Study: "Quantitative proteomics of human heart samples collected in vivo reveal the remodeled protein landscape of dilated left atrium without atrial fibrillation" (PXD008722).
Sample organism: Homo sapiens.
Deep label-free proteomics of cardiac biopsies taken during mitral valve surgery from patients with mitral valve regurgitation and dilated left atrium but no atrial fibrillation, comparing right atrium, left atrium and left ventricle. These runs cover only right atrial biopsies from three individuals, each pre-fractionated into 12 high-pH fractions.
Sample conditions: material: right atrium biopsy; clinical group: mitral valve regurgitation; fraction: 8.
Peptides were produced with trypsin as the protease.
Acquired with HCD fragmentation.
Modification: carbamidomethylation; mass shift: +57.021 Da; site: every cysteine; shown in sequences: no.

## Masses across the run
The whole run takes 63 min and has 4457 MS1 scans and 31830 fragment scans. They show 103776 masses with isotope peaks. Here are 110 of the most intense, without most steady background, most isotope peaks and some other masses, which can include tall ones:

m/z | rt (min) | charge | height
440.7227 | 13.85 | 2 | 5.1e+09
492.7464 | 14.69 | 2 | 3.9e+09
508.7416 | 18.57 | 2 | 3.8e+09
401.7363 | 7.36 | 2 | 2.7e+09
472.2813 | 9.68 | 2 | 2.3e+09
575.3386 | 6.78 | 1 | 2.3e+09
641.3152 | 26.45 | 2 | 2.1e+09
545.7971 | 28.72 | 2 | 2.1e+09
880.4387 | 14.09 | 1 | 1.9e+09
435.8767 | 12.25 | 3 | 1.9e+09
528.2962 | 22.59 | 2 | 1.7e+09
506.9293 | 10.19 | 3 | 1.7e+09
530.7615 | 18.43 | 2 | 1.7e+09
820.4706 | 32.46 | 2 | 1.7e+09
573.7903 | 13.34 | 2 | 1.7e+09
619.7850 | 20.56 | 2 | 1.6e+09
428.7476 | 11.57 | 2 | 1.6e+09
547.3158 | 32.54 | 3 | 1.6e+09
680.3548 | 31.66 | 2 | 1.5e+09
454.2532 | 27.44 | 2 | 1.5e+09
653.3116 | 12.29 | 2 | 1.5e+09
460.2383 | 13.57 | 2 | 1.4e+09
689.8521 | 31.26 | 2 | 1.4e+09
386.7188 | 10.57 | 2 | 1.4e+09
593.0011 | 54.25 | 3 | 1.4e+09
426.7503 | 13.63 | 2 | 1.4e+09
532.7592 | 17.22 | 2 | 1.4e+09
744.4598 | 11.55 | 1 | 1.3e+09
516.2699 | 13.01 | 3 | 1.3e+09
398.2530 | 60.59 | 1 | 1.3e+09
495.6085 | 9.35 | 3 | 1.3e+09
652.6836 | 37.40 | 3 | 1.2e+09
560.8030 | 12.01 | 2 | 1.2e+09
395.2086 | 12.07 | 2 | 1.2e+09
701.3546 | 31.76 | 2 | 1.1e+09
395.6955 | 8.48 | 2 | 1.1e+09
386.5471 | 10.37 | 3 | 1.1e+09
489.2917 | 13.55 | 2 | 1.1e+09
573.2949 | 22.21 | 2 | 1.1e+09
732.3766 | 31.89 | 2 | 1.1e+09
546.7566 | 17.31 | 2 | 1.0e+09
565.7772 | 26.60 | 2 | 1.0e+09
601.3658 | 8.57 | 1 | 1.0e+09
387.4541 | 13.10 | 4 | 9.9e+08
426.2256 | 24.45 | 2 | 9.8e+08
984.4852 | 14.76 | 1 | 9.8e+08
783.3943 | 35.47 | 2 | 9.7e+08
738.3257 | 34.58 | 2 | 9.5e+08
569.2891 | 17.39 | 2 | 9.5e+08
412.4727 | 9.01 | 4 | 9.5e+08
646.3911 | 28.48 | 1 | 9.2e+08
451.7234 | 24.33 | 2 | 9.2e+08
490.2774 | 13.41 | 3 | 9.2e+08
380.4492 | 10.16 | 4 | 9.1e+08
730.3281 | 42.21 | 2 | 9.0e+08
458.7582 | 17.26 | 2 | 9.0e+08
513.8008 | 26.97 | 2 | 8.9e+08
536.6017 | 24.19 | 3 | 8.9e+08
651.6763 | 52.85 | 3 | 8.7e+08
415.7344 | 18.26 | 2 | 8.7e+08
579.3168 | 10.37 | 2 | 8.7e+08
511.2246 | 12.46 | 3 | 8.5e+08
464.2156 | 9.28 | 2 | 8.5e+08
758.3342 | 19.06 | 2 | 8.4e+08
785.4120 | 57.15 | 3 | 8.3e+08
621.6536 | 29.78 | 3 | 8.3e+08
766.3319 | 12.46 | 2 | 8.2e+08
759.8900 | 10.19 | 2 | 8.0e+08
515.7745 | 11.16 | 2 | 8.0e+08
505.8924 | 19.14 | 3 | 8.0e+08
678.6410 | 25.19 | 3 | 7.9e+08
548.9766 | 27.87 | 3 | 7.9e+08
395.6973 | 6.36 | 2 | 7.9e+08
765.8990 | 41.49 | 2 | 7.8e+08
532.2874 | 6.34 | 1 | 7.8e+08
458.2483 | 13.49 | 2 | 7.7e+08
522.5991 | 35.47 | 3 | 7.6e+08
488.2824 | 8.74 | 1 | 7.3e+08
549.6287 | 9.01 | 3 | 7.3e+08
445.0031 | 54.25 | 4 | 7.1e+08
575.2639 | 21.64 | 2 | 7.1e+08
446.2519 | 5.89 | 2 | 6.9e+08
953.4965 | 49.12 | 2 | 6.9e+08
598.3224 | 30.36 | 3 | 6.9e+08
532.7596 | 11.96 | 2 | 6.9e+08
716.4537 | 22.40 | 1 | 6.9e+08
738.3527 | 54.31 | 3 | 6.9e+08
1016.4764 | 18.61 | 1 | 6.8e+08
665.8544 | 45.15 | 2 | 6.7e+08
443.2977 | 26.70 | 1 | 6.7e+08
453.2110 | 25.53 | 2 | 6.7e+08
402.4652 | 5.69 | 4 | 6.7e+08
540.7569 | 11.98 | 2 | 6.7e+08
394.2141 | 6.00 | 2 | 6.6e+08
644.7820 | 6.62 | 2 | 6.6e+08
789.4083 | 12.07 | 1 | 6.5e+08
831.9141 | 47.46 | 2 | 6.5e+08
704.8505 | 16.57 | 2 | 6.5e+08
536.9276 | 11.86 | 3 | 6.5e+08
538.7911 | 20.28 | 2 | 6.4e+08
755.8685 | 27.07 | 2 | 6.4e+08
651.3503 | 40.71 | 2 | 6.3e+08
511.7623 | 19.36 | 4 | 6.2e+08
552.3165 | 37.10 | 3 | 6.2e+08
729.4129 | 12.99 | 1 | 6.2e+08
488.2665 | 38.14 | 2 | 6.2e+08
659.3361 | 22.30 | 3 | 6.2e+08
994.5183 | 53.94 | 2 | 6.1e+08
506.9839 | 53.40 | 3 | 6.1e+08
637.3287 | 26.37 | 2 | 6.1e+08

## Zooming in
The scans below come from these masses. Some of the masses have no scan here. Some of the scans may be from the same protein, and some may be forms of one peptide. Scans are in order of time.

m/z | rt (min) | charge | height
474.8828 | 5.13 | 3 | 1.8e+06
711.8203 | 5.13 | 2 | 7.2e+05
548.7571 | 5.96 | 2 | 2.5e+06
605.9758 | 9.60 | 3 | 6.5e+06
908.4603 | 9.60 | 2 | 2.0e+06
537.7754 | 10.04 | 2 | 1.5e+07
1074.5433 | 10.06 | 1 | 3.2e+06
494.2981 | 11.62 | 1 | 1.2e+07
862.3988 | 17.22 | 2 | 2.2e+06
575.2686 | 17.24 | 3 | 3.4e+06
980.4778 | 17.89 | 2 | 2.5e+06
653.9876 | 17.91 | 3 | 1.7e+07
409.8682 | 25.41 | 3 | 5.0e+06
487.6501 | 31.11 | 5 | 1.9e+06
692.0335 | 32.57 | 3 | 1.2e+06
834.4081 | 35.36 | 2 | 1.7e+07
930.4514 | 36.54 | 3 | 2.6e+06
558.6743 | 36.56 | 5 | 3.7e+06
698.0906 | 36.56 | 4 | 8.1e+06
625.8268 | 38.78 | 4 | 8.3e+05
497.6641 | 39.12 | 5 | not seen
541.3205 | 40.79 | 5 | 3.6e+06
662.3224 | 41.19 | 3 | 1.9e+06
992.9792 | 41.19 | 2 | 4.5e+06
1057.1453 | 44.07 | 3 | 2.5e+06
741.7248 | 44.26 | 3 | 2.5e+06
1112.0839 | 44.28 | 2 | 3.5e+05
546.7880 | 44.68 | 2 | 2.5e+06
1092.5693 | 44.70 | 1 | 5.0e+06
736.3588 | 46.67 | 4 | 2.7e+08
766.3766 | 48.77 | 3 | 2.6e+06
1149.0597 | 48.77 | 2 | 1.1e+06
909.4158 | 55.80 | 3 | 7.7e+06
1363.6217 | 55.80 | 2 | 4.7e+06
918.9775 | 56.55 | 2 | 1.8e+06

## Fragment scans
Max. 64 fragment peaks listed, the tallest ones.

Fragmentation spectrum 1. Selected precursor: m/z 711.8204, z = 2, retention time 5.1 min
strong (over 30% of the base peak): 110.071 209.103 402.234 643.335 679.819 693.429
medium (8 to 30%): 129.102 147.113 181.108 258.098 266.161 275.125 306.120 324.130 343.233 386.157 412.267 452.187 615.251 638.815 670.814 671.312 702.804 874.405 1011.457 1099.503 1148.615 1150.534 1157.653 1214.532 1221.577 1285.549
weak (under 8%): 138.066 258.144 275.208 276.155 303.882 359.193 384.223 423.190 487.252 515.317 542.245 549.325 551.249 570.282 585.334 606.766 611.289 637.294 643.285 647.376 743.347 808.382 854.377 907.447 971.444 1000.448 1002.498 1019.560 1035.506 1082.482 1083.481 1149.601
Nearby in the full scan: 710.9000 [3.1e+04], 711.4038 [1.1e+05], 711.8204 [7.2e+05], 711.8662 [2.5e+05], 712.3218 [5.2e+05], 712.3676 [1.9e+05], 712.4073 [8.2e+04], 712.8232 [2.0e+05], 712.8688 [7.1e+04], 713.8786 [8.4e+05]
Candidate: HADQYKEQM[+15.9949]EK
ID confidence: 99%
Protein: Myosin-10 (MYH10, P35580)
Ions assigned: 110.071 is immonium H, 129.102 is y1-H2O, 147.113 is y1, 181.108 is a2, 209.103 is b2, 258.144 is y2-H2O, 276.155 is y2, 306.120 is b3-H2O, 324.130 is b3, 359.193 is y3-CH4SO, 423.190 is y3, 452.187 is b4, 487.252 is y4-CH4SO, 551.249 is y4, 611.289 is y10-CH4SO++, 615.251 is b5, 643.285 is y10++, 679.819 is p-CH4SO++, 702.804 is p-H2O++, 743.347 is b6, 808.382 is y6, 854.377 is b7-H2O, 907.447 is y7-CH4SO, 971.444 is y7, 1000.448 is b8, 1035.506 is y8-CH4SO, 1082.482 is y8-NH3, 1083.481 is b9-CH4SO, 1099.503 is y8, 1150.534 is y9-CH4SO, 1214.532 is y9, 1221.577 is y10-CH4SO

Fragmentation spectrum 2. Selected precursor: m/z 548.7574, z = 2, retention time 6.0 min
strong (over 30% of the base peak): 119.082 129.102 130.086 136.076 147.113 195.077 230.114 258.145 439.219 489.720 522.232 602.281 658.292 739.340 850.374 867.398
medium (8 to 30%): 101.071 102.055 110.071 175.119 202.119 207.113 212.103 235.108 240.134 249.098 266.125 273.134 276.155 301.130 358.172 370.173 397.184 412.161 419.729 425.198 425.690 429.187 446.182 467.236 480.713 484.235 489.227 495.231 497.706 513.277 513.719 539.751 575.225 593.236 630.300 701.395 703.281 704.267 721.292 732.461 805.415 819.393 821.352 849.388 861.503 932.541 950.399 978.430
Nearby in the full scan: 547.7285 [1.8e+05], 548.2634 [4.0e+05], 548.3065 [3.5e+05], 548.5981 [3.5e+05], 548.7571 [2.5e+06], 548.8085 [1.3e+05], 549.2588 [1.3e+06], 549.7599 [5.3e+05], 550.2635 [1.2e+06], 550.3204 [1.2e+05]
Candidate: TQQHYYEK
ID confidence: 99%
Protein: Glycogen phosphorylase, muscle form (PYGM, P11217)
Ions assigned: 101.071 is immonium Q, 102.055 is immonium E, 110.071 is immonium H, 129.102 is y1-H2O, 130.086 is y1-NH3, 136.076 is immonium Y, 147.113 is y1, 202.119 is a2, 212.103 is b2-H2O, 230.114 is b2, 258.145 is y2-H2O, 266.125 is internal QH, 273.134 is internal HY-CO, 276.155 is y2, 301.130 is internal HY, 358.172 is b3, 370.173 is y5++, 425.198 is y6-H2O++, 425.690 is y6-NH3++, 429.187 is internal QHY, 439.219 is y3, 467.236 is a4, 489.227 is y7-H2O++, 489.720 is y7-NH3++, 495.231 is b4, 539.751 is p-H2O++, 593.236 is internal HYYE, 602.281 is y4, 630.300 is a5, 658.292 is b5, 739.340 is y5, 821.352 is b6, 849.388 is y6-H2O, 850.374 is y6-NH3, 867.398 is y6, 950.399 is b7, 978.430 is y7-NH3

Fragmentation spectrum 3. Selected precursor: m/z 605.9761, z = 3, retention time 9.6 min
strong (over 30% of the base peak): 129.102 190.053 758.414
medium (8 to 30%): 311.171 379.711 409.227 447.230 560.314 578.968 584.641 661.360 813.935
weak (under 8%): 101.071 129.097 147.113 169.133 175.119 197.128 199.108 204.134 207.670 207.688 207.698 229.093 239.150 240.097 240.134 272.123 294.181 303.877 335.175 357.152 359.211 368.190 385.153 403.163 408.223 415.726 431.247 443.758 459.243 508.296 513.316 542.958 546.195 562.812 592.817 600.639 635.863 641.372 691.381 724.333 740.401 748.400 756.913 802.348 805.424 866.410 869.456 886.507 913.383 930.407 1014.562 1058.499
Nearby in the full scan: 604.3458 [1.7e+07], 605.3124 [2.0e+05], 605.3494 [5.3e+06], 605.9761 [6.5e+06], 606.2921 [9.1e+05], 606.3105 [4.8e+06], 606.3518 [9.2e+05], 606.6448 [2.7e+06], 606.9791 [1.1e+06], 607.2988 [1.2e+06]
Candidate: [+42.0106]-M[+15.9949]NNQKQQKPTLSGQR
ID confidence: 99%
Protein: eIF5-mimic protein 2 (BZW1, Q7L1Q6)
Ions assigned: 101.071 is immonium Q, 175.119 is y1, 190.053 is b1, 199.108 is internal PT, 229.093 is internal NN, 240.097 is b2-CH4SO, 357.152 is internal NNQ, 379.711 is y7++, 443.758 is y8++, 447.230 is y4, 513.316 is internal KQQK, 542.958 is y14+++, 546.195 is b4, 560.314 is y5, 562.812 is y10-H2O++, 584.641 is p-CH4SO+++, 635.863 is y11++, 661.360 is y6, 691.381 is y12-NH3++, 740.401 is y7-H2O, 748.400 is y13-NH3++, 756.913 is y13++, 758.414 is y7, 802.348 is b6, 805.424 is y14-NH3++, 813.935 is y14++, 866.410 is b7-CH4SO, 886.507 is y8, 913.383 is b7-NH3, 930.407 is b7, 1014.562 is y9, 1058.499 is b8

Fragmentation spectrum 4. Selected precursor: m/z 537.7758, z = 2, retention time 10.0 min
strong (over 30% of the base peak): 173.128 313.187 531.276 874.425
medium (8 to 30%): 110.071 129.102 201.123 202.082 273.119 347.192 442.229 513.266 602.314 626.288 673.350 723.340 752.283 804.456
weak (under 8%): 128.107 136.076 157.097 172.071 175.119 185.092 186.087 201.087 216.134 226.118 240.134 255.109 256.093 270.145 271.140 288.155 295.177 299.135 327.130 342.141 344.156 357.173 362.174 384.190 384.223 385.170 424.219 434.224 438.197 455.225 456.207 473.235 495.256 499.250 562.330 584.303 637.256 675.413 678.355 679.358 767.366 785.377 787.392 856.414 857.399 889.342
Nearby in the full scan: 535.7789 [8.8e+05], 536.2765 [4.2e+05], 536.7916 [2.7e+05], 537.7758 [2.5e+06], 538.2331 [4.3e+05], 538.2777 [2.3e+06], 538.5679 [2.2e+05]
Candidate: SISNAAPSKEA
ID confidence: 99%
Protein: Caveolae-associated protein 4 (CAVIN4, Q5BKX8)
Ions assigned: 157.097 is internal PS-CO, 173.128 is a2, 185.092 is internal PS, 186.087 is internal NA, 201.087 is y2-H2O, 201.123 is b2, 202.082 is internal SN, 216.134 is internal SK, 240.134 is internal AAP, 255.109 is internal SNA-H2O, 270.145 is b3-H2O, 273.119 is internal SNA, 288.155 is b3, 295.177 is internal PSK-H2O, 313.187 is internal PSK, 344.156 is internal SNAA, 347.192 is y3, 384.190 is b4-H2O, 384.223 is internal APSK, 385.170 is b4-NH3, 434.224 is y4, 442.229 is internal PSKE, 455.225 is b5-H2O, 456.207 is b5-NH3, 473.235 is b5, 513.266 is y5-H2O, 531.276 is y5, 584.303 is y6-H2O, 602.314 is y6, 673.350 is y7, 787.392 is y8, 856.414 is y9-H2O, 857.399 is y9-NH3, 874.425 is y9

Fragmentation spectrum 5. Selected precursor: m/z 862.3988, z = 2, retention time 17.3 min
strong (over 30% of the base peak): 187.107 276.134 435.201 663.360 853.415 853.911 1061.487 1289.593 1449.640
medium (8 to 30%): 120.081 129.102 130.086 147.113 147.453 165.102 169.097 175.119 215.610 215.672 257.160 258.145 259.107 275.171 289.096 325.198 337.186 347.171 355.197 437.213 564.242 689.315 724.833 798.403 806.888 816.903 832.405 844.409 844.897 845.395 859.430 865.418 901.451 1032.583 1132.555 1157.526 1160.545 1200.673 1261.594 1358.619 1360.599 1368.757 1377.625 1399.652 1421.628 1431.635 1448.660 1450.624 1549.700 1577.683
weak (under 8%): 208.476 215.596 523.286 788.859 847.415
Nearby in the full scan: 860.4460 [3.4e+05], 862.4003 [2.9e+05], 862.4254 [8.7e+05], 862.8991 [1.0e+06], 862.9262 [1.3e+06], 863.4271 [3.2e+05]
Candidate: FQAPARETCVECQK
ID confidence: 99%
Protein: LIM domain and actin-binding protein 1 (LIMA1, Q9UHB6)
Ions assigned: 120.081 is immonium F, 129.102 is y1-H2O, 130.086 is y1-NH3, 147.113 is y1, 169.097 is internal AP, 257.160 is y2-H2O, 258.145 is y2-NH3, 259.107 is b2-NH3, 275.171 is y2, 276.134 is b2, 289.096 is internal CQ, 325.198 is internal PAR, 347.171 is b3, 435.201 is y3, 564.242 is y4, 689.315 is y11++, 724.833 is y12++, 788.859 is y13++, 901.451 is b8, 1061.487 is b9, 1132.555 is a10, 1160.545 is b10, 1261.594 is a11, 1289.593 is b11, 1360.599 is y11-NH3, 1377.625 is y11, 1448.660 is y12, 1577.683 is b13

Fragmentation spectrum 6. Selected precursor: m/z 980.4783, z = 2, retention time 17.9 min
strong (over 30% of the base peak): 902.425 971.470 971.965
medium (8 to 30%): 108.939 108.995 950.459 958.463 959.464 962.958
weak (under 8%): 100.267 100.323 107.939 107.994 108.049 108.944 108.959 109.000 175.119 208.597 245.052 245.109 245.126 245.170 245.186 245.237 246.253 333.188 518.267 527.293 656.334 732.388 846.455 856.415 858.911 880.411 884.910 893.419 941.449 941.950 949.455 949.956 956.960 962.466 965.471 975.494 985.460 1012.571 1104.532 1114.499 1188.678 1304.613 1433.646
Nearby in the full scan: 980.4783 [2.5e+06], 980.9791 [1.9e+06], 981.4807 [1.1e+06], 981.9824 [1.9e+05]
Candidate: RQLEEAEEEATRANASR
ID confidence: 99%
Protein: Myosin-10 (MYH10, P35580)
Ions assigned: 175.119 is y1, 245.126 is y2-NH3, 333.188 is y3, 518.267 is y5, 527.293 is b4, 656.334 is b5, 846.455 is y8, 856.415 is b7, 884.910 is b16-NH3++, 893.419 is b16++, 902.425 is y16++, 958.463 is y9-NH3, 971.470 is p-H2O++, 971.965 is p-NH3++, 975.494 is y9, 985.460 is b8, 1104.532 is y10, 1114.499 is b9, 1304.613 is y12, 1433.646 is y13

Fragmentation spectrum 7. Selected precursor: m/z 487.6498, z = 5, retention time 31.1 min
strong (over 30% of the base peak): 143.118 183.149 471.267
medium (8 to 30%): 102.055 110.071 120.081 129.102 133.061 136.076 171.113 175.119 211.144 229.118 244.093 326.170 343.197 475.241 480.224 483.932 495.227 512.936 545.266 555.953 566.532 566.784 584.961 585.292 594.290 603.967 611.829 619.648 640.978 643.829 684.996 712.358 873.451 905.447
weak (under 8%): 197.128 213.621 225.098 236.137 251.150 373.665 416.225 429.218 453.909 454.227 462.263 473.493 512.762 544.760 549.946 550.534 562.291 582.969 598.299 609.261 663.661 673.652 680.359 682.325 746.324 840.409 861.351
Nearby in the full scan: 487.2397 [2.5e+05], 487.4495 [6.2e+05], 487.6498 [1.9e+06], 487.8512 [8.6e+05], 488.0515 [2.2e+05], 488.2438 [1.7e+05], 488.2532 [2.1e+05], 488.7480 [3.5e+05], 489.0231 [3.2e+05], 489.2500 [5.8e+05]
Candidate: GIPLDQGSELHVVVKDHETM[+15.9949]GR isolated at M+1
ID confidence: 99%
Protein: Dysferlin (DYSF, O75923)
Ions assigned: 102.055 is immonium E, 110.071 is immonium H, 143.118 is a2, 171.113 is b2, 175.119 is y1, 183.149 is internal IP-CO, 211.144 is internal IP, 229.118 is internal LD, 244.093 is internal DQ, 251.150 is internal LH, 326.170 is internal PLD, 343.197 is internal VKD, 373.665 is y6++, 416.225 is y4-CH4SO, 454.227 is internal PLDQ, 475.241 is y12+++, 480.224 is y4, 495.227 is y8++, 512.762 is y9-CH4SO++, 512.936 is y13+++, 544.760 is y9++, 545.266 is y5-CH4SO, 555.953 is y14+++, 562.291 is y10-CH4SO++, 584.961 is y15+++, 585.292 is y10-H2O++, 594.290 is y10++, 603.967 is y16+++, 609.261 is y5, 611.829 is y11-CH4SO++, 643.829 is y11++, 680.359 is y12-CH4SO++, 682.325 is y6-CH4SO, 684.996 is y18+++, 712.358 is y12++, 746.324 is y6, 861.351 is y7, 873.451 is y16-CH4SO++, 905.447 is y16++

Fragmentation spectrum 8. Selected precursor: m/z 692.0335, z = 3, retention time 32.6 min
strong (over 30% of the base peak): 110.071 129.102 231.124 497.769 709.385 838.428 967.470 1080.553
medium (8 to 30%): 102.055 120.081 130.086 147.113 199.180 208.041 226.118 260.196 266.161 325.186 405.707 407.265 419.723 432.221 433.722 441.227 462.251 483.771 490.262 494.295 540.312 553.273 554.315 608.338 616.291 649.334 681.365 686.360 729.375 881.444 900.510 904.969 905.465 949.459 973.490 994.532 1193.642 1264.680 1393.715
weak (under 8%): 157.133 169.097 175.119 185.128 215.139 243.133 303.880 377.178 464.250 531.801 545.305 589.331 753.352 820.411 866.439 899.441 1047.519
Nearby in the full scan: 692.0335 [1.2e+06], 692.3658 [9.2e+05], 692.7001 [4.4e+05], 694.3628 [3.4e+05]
Candidate: KHSAEKEALLEETNSFLK
ID confidence: 99%
Protein: Myocardial zonula adherens protein (MYZAP, P0CAP1)
Ions assigned: 102.055 is immonium E, 110.071 is immonium H, 120.081 is immonium F, 129.102 is y1-H2O, 130.086 is y1-NH3, 147.113 is y1, 157.133 is internal AL-CO, 185.128 is internal AL, 215.139 is internal LE-CO, 243.133 is internal LE, 260.196 is y2, 266.161 is b2, 405.707 is b7++, 407.265 is y3, 419.723 is y7++, 432.221 is b8-H2O++, 441.227 is b8++, 494.295 is y4, 497.769 is b9++, 545.305 is b10-H2O++, 553.273 is b5, 554.315 is b10++, 608.338 is y5, 649.334 is y17+++, 681.365 is b6, 686.360 is p-NH3+++, 709.385 is y6, 820.411 is y7-H2O, 838.428 is y7, 881.444 is b8, 899.441 is b16-NH3++, 904.969 is y16++, 905.465 is y16++ isotope, 949.459 is y8-H2O, 967.470 is y8, 973.490 is y17++, 994.532 is b9, 1080.553 is y9, 1193.642 is y10, 1264.680 is y11, 1393.715 is y12

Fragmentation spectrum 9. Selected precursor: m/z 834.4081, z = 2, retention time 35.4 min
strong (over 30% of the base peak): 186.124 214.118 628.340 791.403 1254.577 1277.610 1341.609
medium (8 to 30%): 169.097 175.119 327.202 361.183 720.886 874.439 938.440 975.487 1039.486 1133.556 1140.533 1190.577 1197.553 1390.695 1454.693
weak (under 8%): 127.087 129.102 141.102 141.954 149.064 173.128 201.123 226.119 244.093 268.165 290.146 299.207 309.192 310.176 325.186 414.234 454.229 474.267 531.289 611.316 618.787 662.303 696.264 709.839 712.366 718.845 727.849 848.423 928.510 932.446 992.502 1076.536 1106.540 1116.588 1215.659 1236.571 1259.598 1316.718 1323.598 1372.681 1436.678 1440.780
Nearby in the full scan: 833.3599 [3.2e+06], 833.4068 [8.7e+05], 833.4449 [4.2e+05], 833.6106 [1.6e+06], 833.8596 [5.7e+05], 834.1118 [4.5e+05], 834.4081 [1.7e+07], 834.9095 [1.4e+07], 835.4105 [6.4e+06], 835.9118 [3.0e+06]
Candidate: unassigned

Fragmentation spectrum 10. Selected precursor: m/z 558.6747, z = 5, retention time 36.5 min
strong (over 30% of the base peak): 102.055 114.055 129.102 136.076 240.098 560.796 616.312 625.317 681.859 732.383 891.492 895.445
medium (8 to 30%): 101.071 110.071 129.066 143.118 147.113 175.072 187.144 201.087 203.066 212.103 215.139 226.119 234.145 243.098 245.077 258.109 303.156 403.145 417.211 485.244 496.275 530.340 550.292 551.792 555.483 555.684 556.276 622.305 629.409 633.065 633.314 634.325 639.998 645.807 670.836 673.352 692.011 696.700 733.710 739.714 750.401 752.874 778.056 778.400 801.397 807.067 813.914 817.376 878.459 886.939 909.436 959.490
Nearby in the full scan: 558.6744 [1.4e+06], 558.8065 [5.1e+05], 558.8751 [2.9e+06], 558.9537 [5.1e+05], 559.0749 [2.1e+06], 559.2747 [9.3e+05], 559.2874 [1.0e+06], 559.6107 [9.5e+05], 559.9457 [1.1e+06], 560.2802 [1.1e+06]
Candidate: [+42.0106]-AEQSDEAVKYYTLEEIQKHNHSK
ID confidence: 99%
Protein: Cytochrome b5 (CYB5A, P00167)
Ions assigned: 101.071 is immonium Q, 102.055 is immonium E, 110.071 is immonium H, 114.055 is b1, 129.102 is y1-H2O, 136.076 is immonium Y, 147.113 is y1, 175.072 is internal SD-CO, 187.144 is internal TL-CO, 201.087 is internal EA, 203.066 is internal SD, 215.139 is internal TL, 234.145 is y2, 240.098 is internal EQ-H2O, 243.098 is b2, 245.077 is internal DE, 258.109 is internal EQ, 403.145 is internal SDEA, 417.211 is y10+++, 485.244 is y4, 496.275 is y8++, 551.792 is y9-H2O++, 556.276 is internal KYYT, 560.796 is y9++, 616.312 is y10-H2O++, 622.305 is y5, 625.317 is y10++, 639.998 is y15+++, 673.352 is y11-NH3++, 681.859 is y11++, 696.700 is y17+++, 732.383 is y12++, 739.714 is y18+++, 750.401 is y6, 778.056 is y19+++, 813.914 is y13++, 878.459 is y7, 886.939 is y14-NH3++, 895.445 is y14++, 959.490 is y15++

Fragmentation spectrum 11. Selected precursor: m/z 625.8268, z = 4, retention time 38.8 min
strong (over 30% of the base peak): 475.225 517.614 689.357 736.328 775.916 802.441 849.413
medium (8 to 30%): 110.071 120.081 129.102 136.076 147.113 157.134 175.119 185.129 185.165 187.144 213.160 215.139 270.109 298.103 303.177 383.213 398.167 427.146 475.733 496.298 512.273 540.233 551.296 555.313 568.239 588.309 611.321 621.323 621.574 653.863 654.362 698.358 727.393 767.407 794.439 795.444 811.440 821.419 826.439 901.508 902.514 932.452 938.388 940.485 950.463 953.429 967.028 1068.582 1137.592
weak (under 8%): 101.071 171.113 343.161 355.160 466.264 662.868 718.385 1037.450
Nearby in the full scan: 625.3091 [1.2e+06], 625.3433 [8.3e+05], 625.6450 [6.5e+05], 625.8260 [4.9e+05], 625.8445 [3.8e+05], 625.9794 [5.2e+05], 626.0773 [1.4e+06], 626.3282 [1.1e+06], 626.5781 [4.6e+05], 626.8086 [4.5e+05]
Candidate: P[+15.9949]YQYPALTPEQKKELSDIAHR
ID confidence: 70%
Protein: Fructose-bisphosphate aldolase A (ALDOA, P04075), if the peptide is right
Ions assigned: 101.071 is immonium Q, 110.071 is immonium H, 136.076 is immonium Y, 157.134 is internal AL-CO, 175.119 is y1, 185.129 is internal AL, 187.144 is internal LT-CO, 215.139 is internal LT, 355.160 is internal PEQ, 383.213 is y3, 496.298 is y4, 517.614 is y13+++, 551.296 is y14+++, 568.239 is b4, 611.321 is y5, 621.323 is p-H2O++++, 621.574 is p-NH3++++, 653.863 is y11-H2O++, 654.362 is y11-NH3++, 662.868 is y11++, 698.358 is y6, 718.385 is y12-H2O++, 727.393 is y12++, 736.328 is b6, 767.407 is y13-NH3++, 775.916 is y13++, 811.440 is y7, 821.419 is a7, 826.439 is y14++, 849.413 is b7, 932.452 is b8-H2O, 940.485 is y8, 950.463 is b8, 967.028 is y17++, 1068.582 is y9

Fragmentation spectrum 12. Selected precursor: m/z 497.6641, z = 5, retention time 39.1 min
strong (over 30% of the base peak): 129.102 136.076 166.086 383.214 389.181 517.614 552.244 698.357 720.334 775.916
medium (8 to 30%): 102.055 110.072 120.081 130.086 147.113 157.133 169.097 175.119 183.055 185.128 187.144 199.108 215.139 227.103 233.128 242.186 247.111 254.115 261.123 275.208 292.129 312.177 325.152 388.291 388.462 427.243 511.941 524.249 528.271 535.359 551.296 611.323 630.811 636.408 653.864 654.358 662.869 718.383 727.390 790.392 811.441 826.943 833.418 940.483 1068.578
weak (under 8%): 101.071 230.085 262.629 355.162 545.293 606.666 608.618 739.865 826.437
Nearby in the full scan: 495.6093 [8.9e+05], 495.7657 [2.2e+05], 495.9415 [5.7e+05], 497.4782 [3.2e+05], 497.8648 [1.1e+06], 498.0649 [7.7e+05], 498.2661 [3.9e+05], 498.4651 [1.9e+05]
Candidate: PYQYPALTPEQKKELSDIAHR
ID confidence: 99%
Protein: Fructose-bisphosphate aldolase A (ALDOA, P04075)
Ions assigned: 101.071 is immonium Q, 102.055 is immonium E, 110.072 is immonium H, 136.076 is immonium Y, 157.133 is internal AL-CO, 169.097 is internal PA, 175.119 is y1, 185.128 is internal AL, 187.144 is internal LT-CO, 199.108 is internal TP, 215.139 is internal LT, 227.103 is internal PE, 233.128 is a2, 261.123 is b2, 292.129 is internal YQ, 312.177 is y2, 355.162 is internal PEQ, 383.214 is y3, 389.181 is b3, 517.614 is y13+++, 524.249 is a4, 551.296 is y14+++, 552.244 is b4, 611.323 is y5, 653.864 is y11-H2O++, 654.358 is y11-NH3++, 662.869 is y11++, 698.357 is y6, 718.383 is y12-H2O++, 720.334 is b6, 727.390 is y12++, 775.916 is y13++, 811.441 is y7, 826.437 is y14++, 826.943 is y14++ isotope, 833.418 is b7, 940.483 is y8, 1068.578 is y9

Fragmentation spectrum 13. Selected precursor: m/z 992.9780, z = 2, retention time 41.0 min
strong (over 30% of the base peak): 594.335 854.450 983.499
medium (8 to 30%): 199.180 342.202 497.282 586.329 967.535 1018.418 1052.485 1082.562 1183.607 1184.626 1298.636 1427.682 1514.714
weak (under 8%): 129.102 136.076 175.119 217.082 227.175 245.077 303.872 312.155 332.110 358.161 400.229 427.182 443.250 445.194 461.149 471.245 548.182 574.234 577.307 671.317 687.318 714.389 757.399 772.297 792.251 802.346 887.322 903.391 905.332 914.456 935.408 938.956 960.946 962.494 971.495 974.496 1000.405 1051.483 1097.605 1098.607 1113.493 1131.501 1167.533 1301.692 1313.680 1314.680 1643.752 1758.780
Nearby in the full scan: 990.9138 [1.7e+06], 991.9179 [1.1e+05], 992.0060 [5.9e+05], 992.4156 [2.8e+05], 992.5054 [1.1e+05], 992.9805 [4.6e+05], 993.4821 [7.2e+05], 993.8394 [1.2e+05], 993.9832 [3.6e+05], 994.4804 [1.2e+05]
Candidate: ILDESEDTDLPYPPPQR
ID confidence: 99%
Protein: Dysferlin (DYSF, O75923)
Ions assigned: 136.076 is immonium Y, 175.119 is y1, 199.180 is a2, 217.082 is internal ES, 227.175 is b2, 245.077 is internal DE, 332.110 is internal DES, 342.202 is b3, 358.161 is internal LDE, 400.229 is y3, 443.250 is a4, 445.194 is internal LDES, 461.149 is internal DESE, 471.245 is b4, 497.282 is y4, 577.307 is y5-NH3, 594.335 is y5, 687.318 is b6, 757.399 is y6, 802.346 is b7, 854.450 is y7, 903.391 is b8, 967.535 is y8, 1000.405 is b9-H2O, 1018.418 is b9, 1082.562 is y9, 1113.493 is b10-H2O, 1131.501 is b10, 1183.607 is y10, 1298.636 is y11, 1427.682 is y12, 1514.714 is y13, 1643.752 is y14, 1758.780 is y15

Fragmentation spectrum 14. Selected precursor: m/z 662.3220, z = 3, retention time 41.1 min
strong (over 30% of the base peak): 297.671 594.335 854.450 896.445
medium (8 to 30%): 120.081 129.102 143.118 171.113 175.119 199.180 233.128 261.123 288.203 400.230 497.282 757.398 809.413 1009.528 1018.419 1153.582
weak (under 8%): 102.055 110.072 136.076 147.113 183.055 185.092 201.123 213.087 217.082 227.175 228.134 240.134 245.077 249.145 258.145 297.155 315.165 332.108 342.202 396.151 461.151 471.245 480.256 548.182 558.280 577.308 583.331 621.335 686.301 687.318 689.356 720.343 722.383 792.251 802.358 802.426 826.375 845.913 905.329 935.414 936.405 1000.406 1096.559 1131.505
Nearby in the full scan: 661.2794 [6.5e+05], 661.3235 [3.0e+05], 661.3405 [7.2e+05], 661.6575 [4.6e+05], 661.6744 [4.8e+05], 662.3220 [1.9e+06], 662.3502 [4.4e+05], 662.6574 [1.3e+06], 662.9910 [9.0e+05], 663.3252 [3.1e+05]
The same neutral mass as scan 13, at another charge and at about the same time. Recurring here: that scan's b9, b10, y1, y3, y4, y5, y6 and y7.
Candidate: ILDESEDTDLPYPPPQR
ID confidence: 99%
Protein: Dysferlin (DYSF, O75923)
Ions assigned: 102.055 is immonium E, 136.076 is immonium Y, 175.119 is y1, 199.180 is a2, 217.082 is internal ES, 227.175 is b2, 233.128 is internal PY-CO, 245.077 is internal DE, 249.145 is y4++, 261.123 is internal PY, 297.671 is y5++, 332.108 is internal DES, 342.202 is b3, 400.230 is y3, 461.151 is internal DESE, 471.245 is b4, 480.256 is y4-NH3, 497.282 is y4, 558.280 is b5, 577.308 is y5-NH3, 594.335 is y5, 687.318 is b6, 757.398 is y6, 854.450 is y7, 1000.406 is b9-H2O, 1018.419 is b9, 1131.505 is b10

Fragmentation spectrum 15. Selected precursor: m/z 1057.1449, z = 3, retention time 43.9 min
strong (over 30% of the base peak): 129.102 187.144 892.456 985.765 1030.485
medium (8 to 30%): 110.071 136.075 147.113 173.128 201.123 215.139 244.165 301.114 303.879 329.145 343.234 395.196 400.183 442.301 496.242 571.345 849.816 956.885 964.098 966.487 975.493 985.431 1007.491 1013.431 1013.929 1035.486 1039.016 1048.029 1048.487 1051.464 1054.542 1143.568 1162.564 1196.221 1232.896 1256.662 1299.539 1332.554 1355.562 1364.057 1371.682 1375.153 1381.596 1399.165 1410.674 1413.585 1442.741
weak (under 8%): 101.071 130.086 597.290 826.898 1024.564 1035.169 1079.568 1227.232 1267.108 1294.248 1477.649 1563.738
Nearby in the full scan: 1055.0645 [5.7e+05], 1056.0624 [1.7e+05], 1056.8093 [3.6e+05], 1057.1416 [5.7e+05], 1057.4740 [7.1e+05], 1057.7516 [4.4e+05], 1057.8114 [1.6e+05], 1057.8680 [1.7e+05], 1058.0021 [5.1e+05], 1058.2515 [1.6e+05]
Candidate: TIKVECYDYDNDGSHDLIGTFQTTM[+15.9949]TK isolated at M+1
ID confidence: 99%
Protein: Copine-3 (CPNE3, O75131)
Ions assigned: 101.071 is immonium Q, 110.071 is immonium H, 129.102 is y1-H2O, 130.086 is y1-NH3, 136.075 is immonium Y, 147.113 is y1, 187.144 is a2, 215.139 is b2, 343.234 is b3, 395.196 is y3, 442.301 is b4, 496.242 is y4, 571.345 is b5, 597.290 is y5, 826.898 is y15++, 956.885 is b16++, 966.487 is y9-CH4SO, 985.431 is y25+++, 985.765 is y25+++ isotope, 1013.431 is b17++, 1013.929 is b17++ isotope, 1030.485 is y9, 1079.568 is y10-CH4SO, 1143.568 is y10, 1256.662 is y11, 1299.539 is y22++, 1364.057 is y23++, 1371.682 is y12, 1381.596 is y24-CH4SO++, 1413.585 is y24++, 1477.649 is y25++

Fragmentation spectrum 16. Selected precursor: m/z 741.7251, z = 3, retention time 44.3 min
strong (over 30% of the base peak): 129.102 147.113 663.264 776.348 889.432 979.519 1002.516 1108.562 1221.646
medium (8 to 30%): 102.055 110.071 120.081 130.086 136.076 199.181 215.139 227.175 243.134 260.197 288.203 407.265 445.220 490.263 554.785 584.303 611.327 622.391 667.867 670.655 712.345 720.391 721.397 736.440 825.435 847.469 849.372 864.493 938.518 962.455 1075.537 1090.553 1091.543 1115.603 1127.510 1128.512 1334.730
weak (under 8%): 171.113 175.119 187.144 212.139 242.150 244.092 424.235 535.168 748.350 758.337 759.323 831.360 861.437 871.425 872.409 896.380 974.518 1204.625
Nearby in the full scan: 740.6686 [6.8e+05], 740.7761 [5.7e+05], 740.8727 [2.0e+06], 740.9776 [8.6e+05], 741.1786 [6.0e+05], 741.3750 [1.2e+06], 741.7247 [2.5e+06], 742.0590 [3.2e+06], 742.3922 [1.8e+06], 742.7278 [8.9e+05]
Candidate: KM[+15.9949]EEEILLLEDQNSKFIK
ID confidence: 99%
Protein: Myosin-10 (MYH10, P35580)
Ions assigned: 102.055 is immonium E, 120.081 is immonium F, 129.102 is y1-H2O, 130.086 is y1-NH3, 147.113 is y1, 199.181 is internal IL-CO, 212.139 is b2-CH4SO, 215.139 is internal EI-CO, 227.175 is internal IL, 243.134 is internal EI, 244.092 is internal DQ, 260.197 is y2, 407.265 is y3, 424.235 is y7-NH3++, 445.220 is b7++, 490.263 is y8++, 535.168 is internal M[+15.9949]EEE, 554.785 is y9++, 611.327 is y10++, 622.391 is y5, 663.264 is b5, 667.867 is y11++, 712.345 is b6-CH4SO, 720.391 is p-CH4SO+++, 736.440 is y6, 748.350 is a6, 758.337 is b6-H2O, 759.323 is b6-NH3, 776.348 is b6, 825.435 is b7-CH4SO, 847.469 is y7-NH3, 861.437 is a7, 864.493 is y7, 871.425 is b7-H2O, 872.409 is b7-NH3, 889.432 is b7, 938.518 is b8-CH4SO, 974.518 is y16++, 979.519 is y8, 1002.516 is b8, 1090.553 is y9-H2O, 1091.543 is y9-NH3, 1108.562 is y9, 1115.603 is b9, 1204.625 is y10-NH3, 1221.646 is y10, 1334.730 is y11

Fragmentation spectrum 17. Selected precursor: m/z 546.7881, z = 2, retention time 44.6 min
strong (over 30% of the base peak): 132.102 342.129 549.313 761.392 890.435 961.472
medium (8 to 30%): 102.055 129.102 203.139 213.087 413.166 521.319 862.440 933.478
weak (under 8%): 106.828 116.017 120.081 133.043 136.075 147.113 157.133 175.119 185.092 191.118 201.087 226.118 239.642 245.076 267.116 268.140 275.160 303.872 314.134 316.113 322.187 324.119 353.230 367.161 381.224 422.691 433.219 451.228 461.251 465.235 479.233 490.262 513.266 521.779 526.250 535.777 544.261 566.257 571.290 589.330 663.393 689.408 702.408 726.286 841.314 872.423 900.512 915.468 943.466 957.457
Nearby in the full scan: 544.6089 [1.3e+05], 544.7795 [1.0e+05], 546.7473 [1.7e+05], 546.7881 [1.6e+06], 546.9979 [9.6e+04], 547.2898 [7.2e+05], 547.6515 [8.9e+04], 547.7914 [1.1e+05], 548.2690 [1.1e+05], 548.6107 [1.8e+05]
Candidate: [-17.0265]-QRLPAPDEAI
ID confidence: 99%
Protein: Glycogen phosphorylase, muscle form (PYGM, P11217)
Ions assigned: 102.055 is immonium E, 132.102 is y1, 185.092 is internal PD-CO, 201.087 is internal EA, 203.139 is y2, 213.087 is internal PD, 245.076 is internal DE, 268.140 is b2, 275.160 is b5++, 316.113 is internal DEA, 324.119 is internal PDE-H2O, 342.129 is internal PDE, 353.230 is a3, 381.224 is b3, 413.166 is internal APDE, 461.251 is b4-NH3, 521.319 is a5, 526.250 is y5-H2O, 544.261 is y5, 549.313 is b5, 761.392 is b7, 862.440 is a8, 872.423 is b8-H2O, 890.435 is b8, 933.478 is a9, 943.466 is b9-H2O, 961.472 is b9

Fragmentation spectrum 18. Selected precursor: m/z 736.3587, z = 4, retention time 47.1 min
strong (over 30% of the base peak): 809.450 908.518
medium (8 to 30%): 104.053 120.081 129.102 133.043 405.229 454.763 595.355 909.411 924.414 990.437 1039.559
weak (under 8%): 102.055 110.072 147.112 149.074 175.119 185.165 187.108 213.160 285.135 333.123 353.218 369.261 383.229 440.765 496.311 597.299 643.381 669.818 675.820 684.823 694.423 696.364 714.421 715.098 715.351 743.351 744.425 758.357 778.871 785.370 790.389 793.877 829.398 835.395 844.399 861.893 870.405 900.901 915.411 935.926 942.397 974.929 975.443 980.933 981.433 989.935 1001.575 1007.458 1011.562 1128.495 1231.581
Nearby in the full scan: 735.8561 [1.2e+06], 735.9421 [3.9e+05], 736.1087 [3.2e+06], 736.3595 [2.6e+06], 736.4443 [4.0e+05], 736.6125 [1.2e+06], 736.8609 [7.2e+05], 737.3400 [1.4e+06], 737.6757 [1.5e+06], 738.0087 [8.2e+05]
Candidate: no reliable match

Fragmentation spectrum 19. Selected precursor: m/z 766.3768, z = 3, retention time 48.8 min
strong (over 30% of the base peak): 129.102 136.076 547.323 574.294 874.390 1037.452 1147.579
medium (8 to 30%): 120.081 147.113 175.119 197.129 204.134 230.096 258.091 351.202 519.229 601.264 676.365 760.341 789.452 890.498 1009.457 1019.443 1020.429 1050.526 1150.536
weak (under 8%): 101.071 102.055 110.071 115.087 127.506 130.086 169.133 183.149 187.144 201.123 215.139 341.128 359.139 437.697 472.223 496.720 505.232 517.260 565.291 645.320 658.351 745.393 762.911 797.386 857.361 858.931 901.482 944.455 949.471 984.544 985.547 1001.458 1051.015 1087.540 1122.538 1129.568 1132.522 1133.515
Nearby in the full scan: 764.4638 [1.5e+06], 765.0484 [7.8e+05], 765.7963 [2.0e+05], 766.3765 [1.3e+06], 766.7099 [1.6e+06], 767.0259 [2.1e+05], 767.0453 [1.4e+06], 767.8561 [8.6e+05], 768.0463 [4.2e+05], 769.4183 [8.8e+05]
Candidate: KSVSDQDNYIPCTLEPVFGK
ID confidence: 99%
Protein: Dysferlin (DYSF, O75923)
Ions assigned: 101.071 is immonium Q, 102.055 is immonium E, 120.081 is immonium F, 129.102 is y1-H2O, 130.086 is y1-NH3, 136.076 is immonium Y, 147.113 is y1, 169.133 is internal PV-CO, 187.144 is internal TL-CO, 197.129 is internal PV, 204.134 is y2, 215.139 is internal TL, 230.096 is internal PC-CO, 258.091 is internal PC, 341.128 is internal PCT-H2O, 351.202 is y3, 359.139 is internal PCT, 437.697 is b8++, 472.223 is internal IPCT, 517.260 is b5, 519.229 is b9++, 547.323 is y5, 565.291 is y10-H2O++, 574.294 is y10++, 601.264 is internal PCTLE, 645.320 is b6, 658.351 is y6-H2O, 676.365 is y6, 760.341 is b7, 789.452 is y7, 857.361 is b8-NH3, 874.390 is b8, 890.498 is y8, 1009.457 is a9, 1019.443 is b9-H2O, 1020.429 is b9-NH3, 1037.452 is b9, 1050.526 is y9, 1122.538 is a10, 1129.568 is y10-H2O, 1132.522 is b10-H2O, 1133.515 is b10-NH3, 1147.579 is y10, 1150.536 is b10

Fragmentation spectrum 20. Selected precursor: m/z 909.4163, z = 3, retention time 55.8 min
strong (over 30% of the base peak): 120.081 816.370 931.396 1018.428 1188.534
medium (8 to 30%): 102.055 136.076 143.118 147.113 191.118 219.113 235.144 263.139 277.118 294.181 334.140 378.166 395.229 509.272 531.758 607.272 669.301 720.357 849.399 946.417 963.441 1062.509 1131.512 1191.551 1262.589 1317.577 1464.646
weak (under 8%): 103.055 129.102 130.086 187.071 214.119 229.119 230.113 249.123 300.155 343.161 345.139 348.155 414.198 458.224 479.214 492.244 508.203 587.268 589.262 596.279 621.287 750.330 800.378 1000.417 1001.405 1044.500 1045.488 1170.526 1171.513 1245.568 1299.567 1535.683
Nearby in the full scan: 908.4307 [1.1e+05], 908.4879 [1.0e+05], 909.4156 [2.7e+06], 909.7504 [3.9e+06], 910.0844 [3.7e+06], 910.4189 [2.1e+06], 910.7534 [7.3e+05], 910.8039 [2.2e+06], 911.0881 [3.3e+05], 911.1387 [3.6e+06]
Candidate: VYDTQLENVEAFEGLSDFCNTFK
ID confidence: 99%
Protein: Dysferlin (DYSF, O75923)
Ions assigned: 102.055 is immonium E, 120.081 is immonium F, 129.102 is y1-H2O, 130.086 is y1-NH3, 136.076 is immonium Y, 147.113 is y1, 187.071 is internal EG, 191.118 is internal AF-CO, 214.119 is internal NV, 219.113 is internal AF, 229.119 is internal VE, 230.113 is internal TQ, 235.144 is a2, 249.123 is internal TF, 263.139 is b2, 277.118 is internal FE, 294.181 is y2, 300.155 is internal VEA, 334.140 is internal FEG, 343.161 is internal ENV, 345.139 is internal DTQ, 348.155 is internal EAF, 378.166 is b3, 395.229 is y3, 414.198 is internal NVEA, 458.224 is internal DTQL, 479.214 is b4, 492.244 is y4-NH3, 508.203 is internal YDTQ, 509.272 is y4, 589.262 is b5-H2O, 607.272 is b5, 669.301 is y5, 720.357 is b6, 816.370 is y6, 849.399 is b7, 931.396 is y7, 946.417 is b8-NH3, 963.441 is b8, 1000.417 is y8-H2O, 1001.405 is y8-NH3, 1018.428 is y8, 1044.500 is b9-H2O, 1045.488 is b9-NH3, 1062.509 is b9, 1131.512 is y9, 1170.526 is y10-H2O, 1171.513 is y10-NH3, 1188.534 is y10, 1191.551 is b10, 1245.568 is b11-NH3, 1262.589 is b11, 1299.567 is y11-H2O, 1317.577 is y11, 1464.646 is y12, 1535.683 is y13

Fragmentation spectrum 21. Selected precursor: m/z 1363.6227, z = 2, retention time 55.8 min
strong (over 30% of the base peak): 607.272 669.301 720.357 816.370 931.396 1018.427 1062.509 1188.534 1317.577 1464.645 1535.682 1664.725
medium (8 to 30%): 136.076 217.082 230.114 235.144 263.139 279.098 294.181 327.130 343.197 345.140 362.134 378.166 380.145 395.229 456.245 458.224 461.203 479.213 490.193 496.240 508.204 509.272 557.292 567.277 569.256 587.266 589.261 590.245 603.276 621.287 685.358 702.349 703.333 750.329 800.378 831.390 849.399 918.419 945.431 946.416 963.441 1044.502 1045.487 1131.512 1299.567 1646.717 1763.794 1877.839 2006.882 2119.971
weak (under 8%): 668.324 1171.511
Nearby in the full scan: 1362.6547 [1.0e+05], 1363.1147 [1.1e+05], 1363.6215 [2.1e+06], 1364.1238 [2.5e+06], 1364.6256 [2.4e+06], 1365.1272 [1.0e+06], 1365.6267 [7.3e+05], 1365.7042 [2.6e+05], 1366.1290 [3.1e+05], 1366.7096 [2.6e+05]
The same neutral mass as scan 20, at another charge and at about the same time. Shared peaks include scan 20's y6, y7, y8, y9, y10, y11, y12 and y13.
Candidate: VYDTQLENVEAFEGLSDFCNTFK
ID confidence: 99%
Protein: Dysferlin (DYSF, O75923)
Ions assigned: 136.076 is immonium Y, 217.082 is internal DT, 230.114 is internal TQ, 235.144 is a2, 263.139 is b2, 279.098 is internal YD, 294.181 is y2, 327.130 is internal DTQ-H2O, 343.197 is internal TQL, 345.140 is internal DTQ, 362.134 is internal YDT-H2O, 378.166 is b3, 380.145 is internal YDT, 395.229 is y3, 456.245 is internal LENV, 458.224 is internal DTQL, 461.203 is b4-H2O, 479.213 is b4, 508.204 is internal YDTQ, 509.272 is y4, 589.261 is b5-H2O, 590.245 is b5-NH3, 607.272 is b5, 669.301 is y5, 702.349 is b6-H2O, 703.333 is b6-NH3, 720.357 is b6, 816.370 is y6, 831.390 is b7-H2O, 849.399 is b7, 931.396 is y7, 945.431 is b8-H2O, 946.416 is b8-NH3, 963.441 is b8, 1018.427 is y8, 1044.502 is b9-H2O, 1045.487 is b9-NH3, 1062.509 is b9, 1131.512 is y9, 1171.511 is y10-NH3, 1188.534 is y10, 1299.567 is y11-H2O, 1317.577 is y11, 1464.645 is y12, 1535.682 is y13, 1646.717 is y14-H2O, 1664.725 is y14, 1763.794 is y15, 1877.839 is y16, 2006.882 is y17, 2119.971 is y18

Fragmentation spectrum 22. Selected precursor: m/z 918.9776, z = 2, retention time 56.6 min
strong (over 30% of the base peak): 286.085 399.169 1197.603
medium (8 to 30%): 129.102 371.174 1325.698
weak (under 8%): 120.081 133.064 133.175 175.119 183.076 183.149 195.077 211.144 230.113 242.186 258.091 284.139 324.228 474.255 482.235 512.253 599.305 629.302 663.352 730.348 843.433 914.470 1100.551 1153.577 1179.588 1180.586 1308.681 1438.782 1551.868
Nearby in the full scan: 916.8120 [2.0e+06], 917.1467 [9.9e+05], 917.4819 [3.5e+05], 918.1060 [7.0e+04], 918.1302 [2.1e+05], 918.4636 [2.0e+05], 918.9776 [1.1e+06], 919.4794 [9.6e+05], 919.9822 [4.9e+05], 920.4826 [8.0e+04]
Candidate: [+27.9949]-CPLLKPWALTFSYGR
ID confidence: 90%
Protein: Fructose-bisphosphate aldolase A (ALDOA, P04075)
Ions assigned: 120.081 is immonium F, 175.119 is y1, 183.149 is internal PL-CO, 211.144 is internal PL, 242.186 is internal LK, 258.091 is a2, 284.139 is internal PW, 286.085 is b2, 324.228 is internal PLL, 371.174 is a3, 399.169 is b3, 482.235 is y4, 512.253 is b4, 599.305 is y10++, 629.302 is y5, 663.352 is y11++, 730.348 is y6, 843.433 is y7, 914.470 is y8, 1100.551 is y9, 1179.588 is y10-H2O, 1180.586 is y10-NH3, 1197.603 is y10, 1308.681 is y11-NH3, 1325.698 is y11, 1438.782 is y12, 1551.868 is y13

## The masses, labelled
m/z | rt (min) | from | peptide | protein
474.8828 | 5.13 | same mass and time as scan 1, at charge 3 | HADQYKEQM[+15.9949]EK | MYH10
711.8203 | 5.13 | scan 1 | HADQYKEQM[+15.9949]EK | MYH10
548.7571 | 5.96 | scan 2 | TQQHYYEK | PYGM
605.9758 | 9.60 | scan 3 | [+42.0106]-M[+15.9949]NNQKQQKPTLSGQR | BZW1
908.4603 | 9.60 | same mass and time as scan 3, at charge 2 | [+42.0106]-M[+15.9949]NNQKQQKPTLSGQR | BZW1
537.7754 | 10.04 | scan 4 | SISNAAPSKEA | CAVIN4
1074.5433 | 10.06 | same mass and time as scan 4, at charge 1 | SISNAAPSKEA | CAVIN4
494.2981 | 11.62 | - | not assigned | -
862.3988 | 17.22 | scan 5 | FQAPARETCVECQK | LIMA1
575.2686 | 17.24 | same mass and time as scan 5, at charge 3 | FQAPARETCVECQK | LIMA1
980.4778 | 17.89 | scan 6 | RQLEEAEEEATRANASR | MYH10
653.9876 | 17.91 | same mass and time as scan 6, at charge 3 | RQLEEAEEEATRANASR | MYH10
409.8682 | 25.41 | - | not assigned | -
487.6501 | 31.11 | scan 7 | GIPLDQGSELHVVVKDHETM[+15.9949]GR isolated at M+1 | DYSF
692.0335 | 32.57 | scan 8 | KHSAEKEALLEETNSFLK | MYZAP
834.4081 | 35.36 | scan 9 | not assigned | -
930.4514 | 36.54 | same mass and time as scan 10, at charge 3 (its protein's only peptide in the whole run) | [+42.0106]-AEQSDEAVKYYTLEEIQKHNHSK | CYB5A (rests on one peptide)
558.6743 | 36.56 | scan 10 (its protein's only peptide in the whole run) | [+42.0106]-AEQSDEAVKYYTLEEIQKHNHSK | CYB5A (rests on one peptide)
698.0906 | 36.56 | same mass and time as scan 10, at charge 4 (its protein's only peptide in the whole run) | [+42.0106]-AEQSDEAVKYYTLEEIQKHNHSK | CYB5A (rests on one peptide)
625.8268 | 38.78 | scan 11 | P[+15.9949]YQYPALTPEQKKELSDIAHR (uncertain) | ALDOA, if the peptide is right
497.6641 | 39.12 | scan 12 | PYQYPALTPEQKKELSDIAHR | ALDOA
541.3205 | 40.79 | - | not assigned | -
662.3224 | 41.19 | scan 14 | ILDESEDTDLPYPPPQR | DYSF
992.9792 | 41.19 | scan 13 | ILDESEDTDLPYPPPQR | DYSF
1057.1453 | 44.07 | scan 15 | TIKVECYDYDNDGSHDLIGTFQTTM[+15.9949]TK isolated at M+1 | CPNE3
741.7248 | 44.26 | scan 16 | KM[+15.9949]EEEILLLEDQNSKFIK | MYH10
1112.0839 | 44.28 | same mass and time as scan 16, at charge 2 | KM[+15.9949]EEEILLLEDQNSKFIK | MYH10
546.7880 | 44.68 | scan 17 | [-17.0265]-QRLPAPDEAI | PYGM
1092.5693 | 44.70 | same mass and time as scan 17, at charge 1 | [-17.0265]-QRLPAPDEAI | PYGM
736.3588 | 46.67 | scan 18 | not assigned | -
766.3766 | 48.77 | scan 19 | KSVSDQDNYIPCTLEPVFGK | DYSF
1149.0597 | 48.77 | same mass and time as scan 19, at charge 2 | KSVSDQDNYIPCTLEPVFGK | DYSF
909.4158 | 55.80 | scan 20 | VYDTQLENVEAFEGLSDFCNTFK | DYSF
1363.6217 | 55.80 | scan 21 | VYDTQLENVEAFEGLSDFCNTFK | DYSF
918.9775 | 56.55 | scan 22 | [+27.9949]-CPLLKPWALTFSYGR | ALDOA

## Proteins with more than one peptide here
- Scans 1, 6 and 16: 3 peptides of Myosin-10 (MYH10, P35580). These scans cover residues 982-999, 1864-1874 and 1884-1900 of its 1976 residues.
- Scans 2 and 17: 2 peptides of Glycogen phosphorylase, muscle form (PYGM, P11217). These scans cover residues 71-78 and 833-842 of its 842 residues.
- Scans 7, 13, 14, 19, 20 and 21: 4 peptides of Dysferlin (DYSF, O75923). These scans cover residues 56-77, 1298-1314, 1504-1526 and 1610-1629 of its 2080 residues.
- Scans 12 and 22: 2 peptides of Fructose-bisphosphate aldolase A (ALDOA, P04075). These scans cover residues 2-22 and 290-304 of its 364 residues. Scan 11 may belong here too.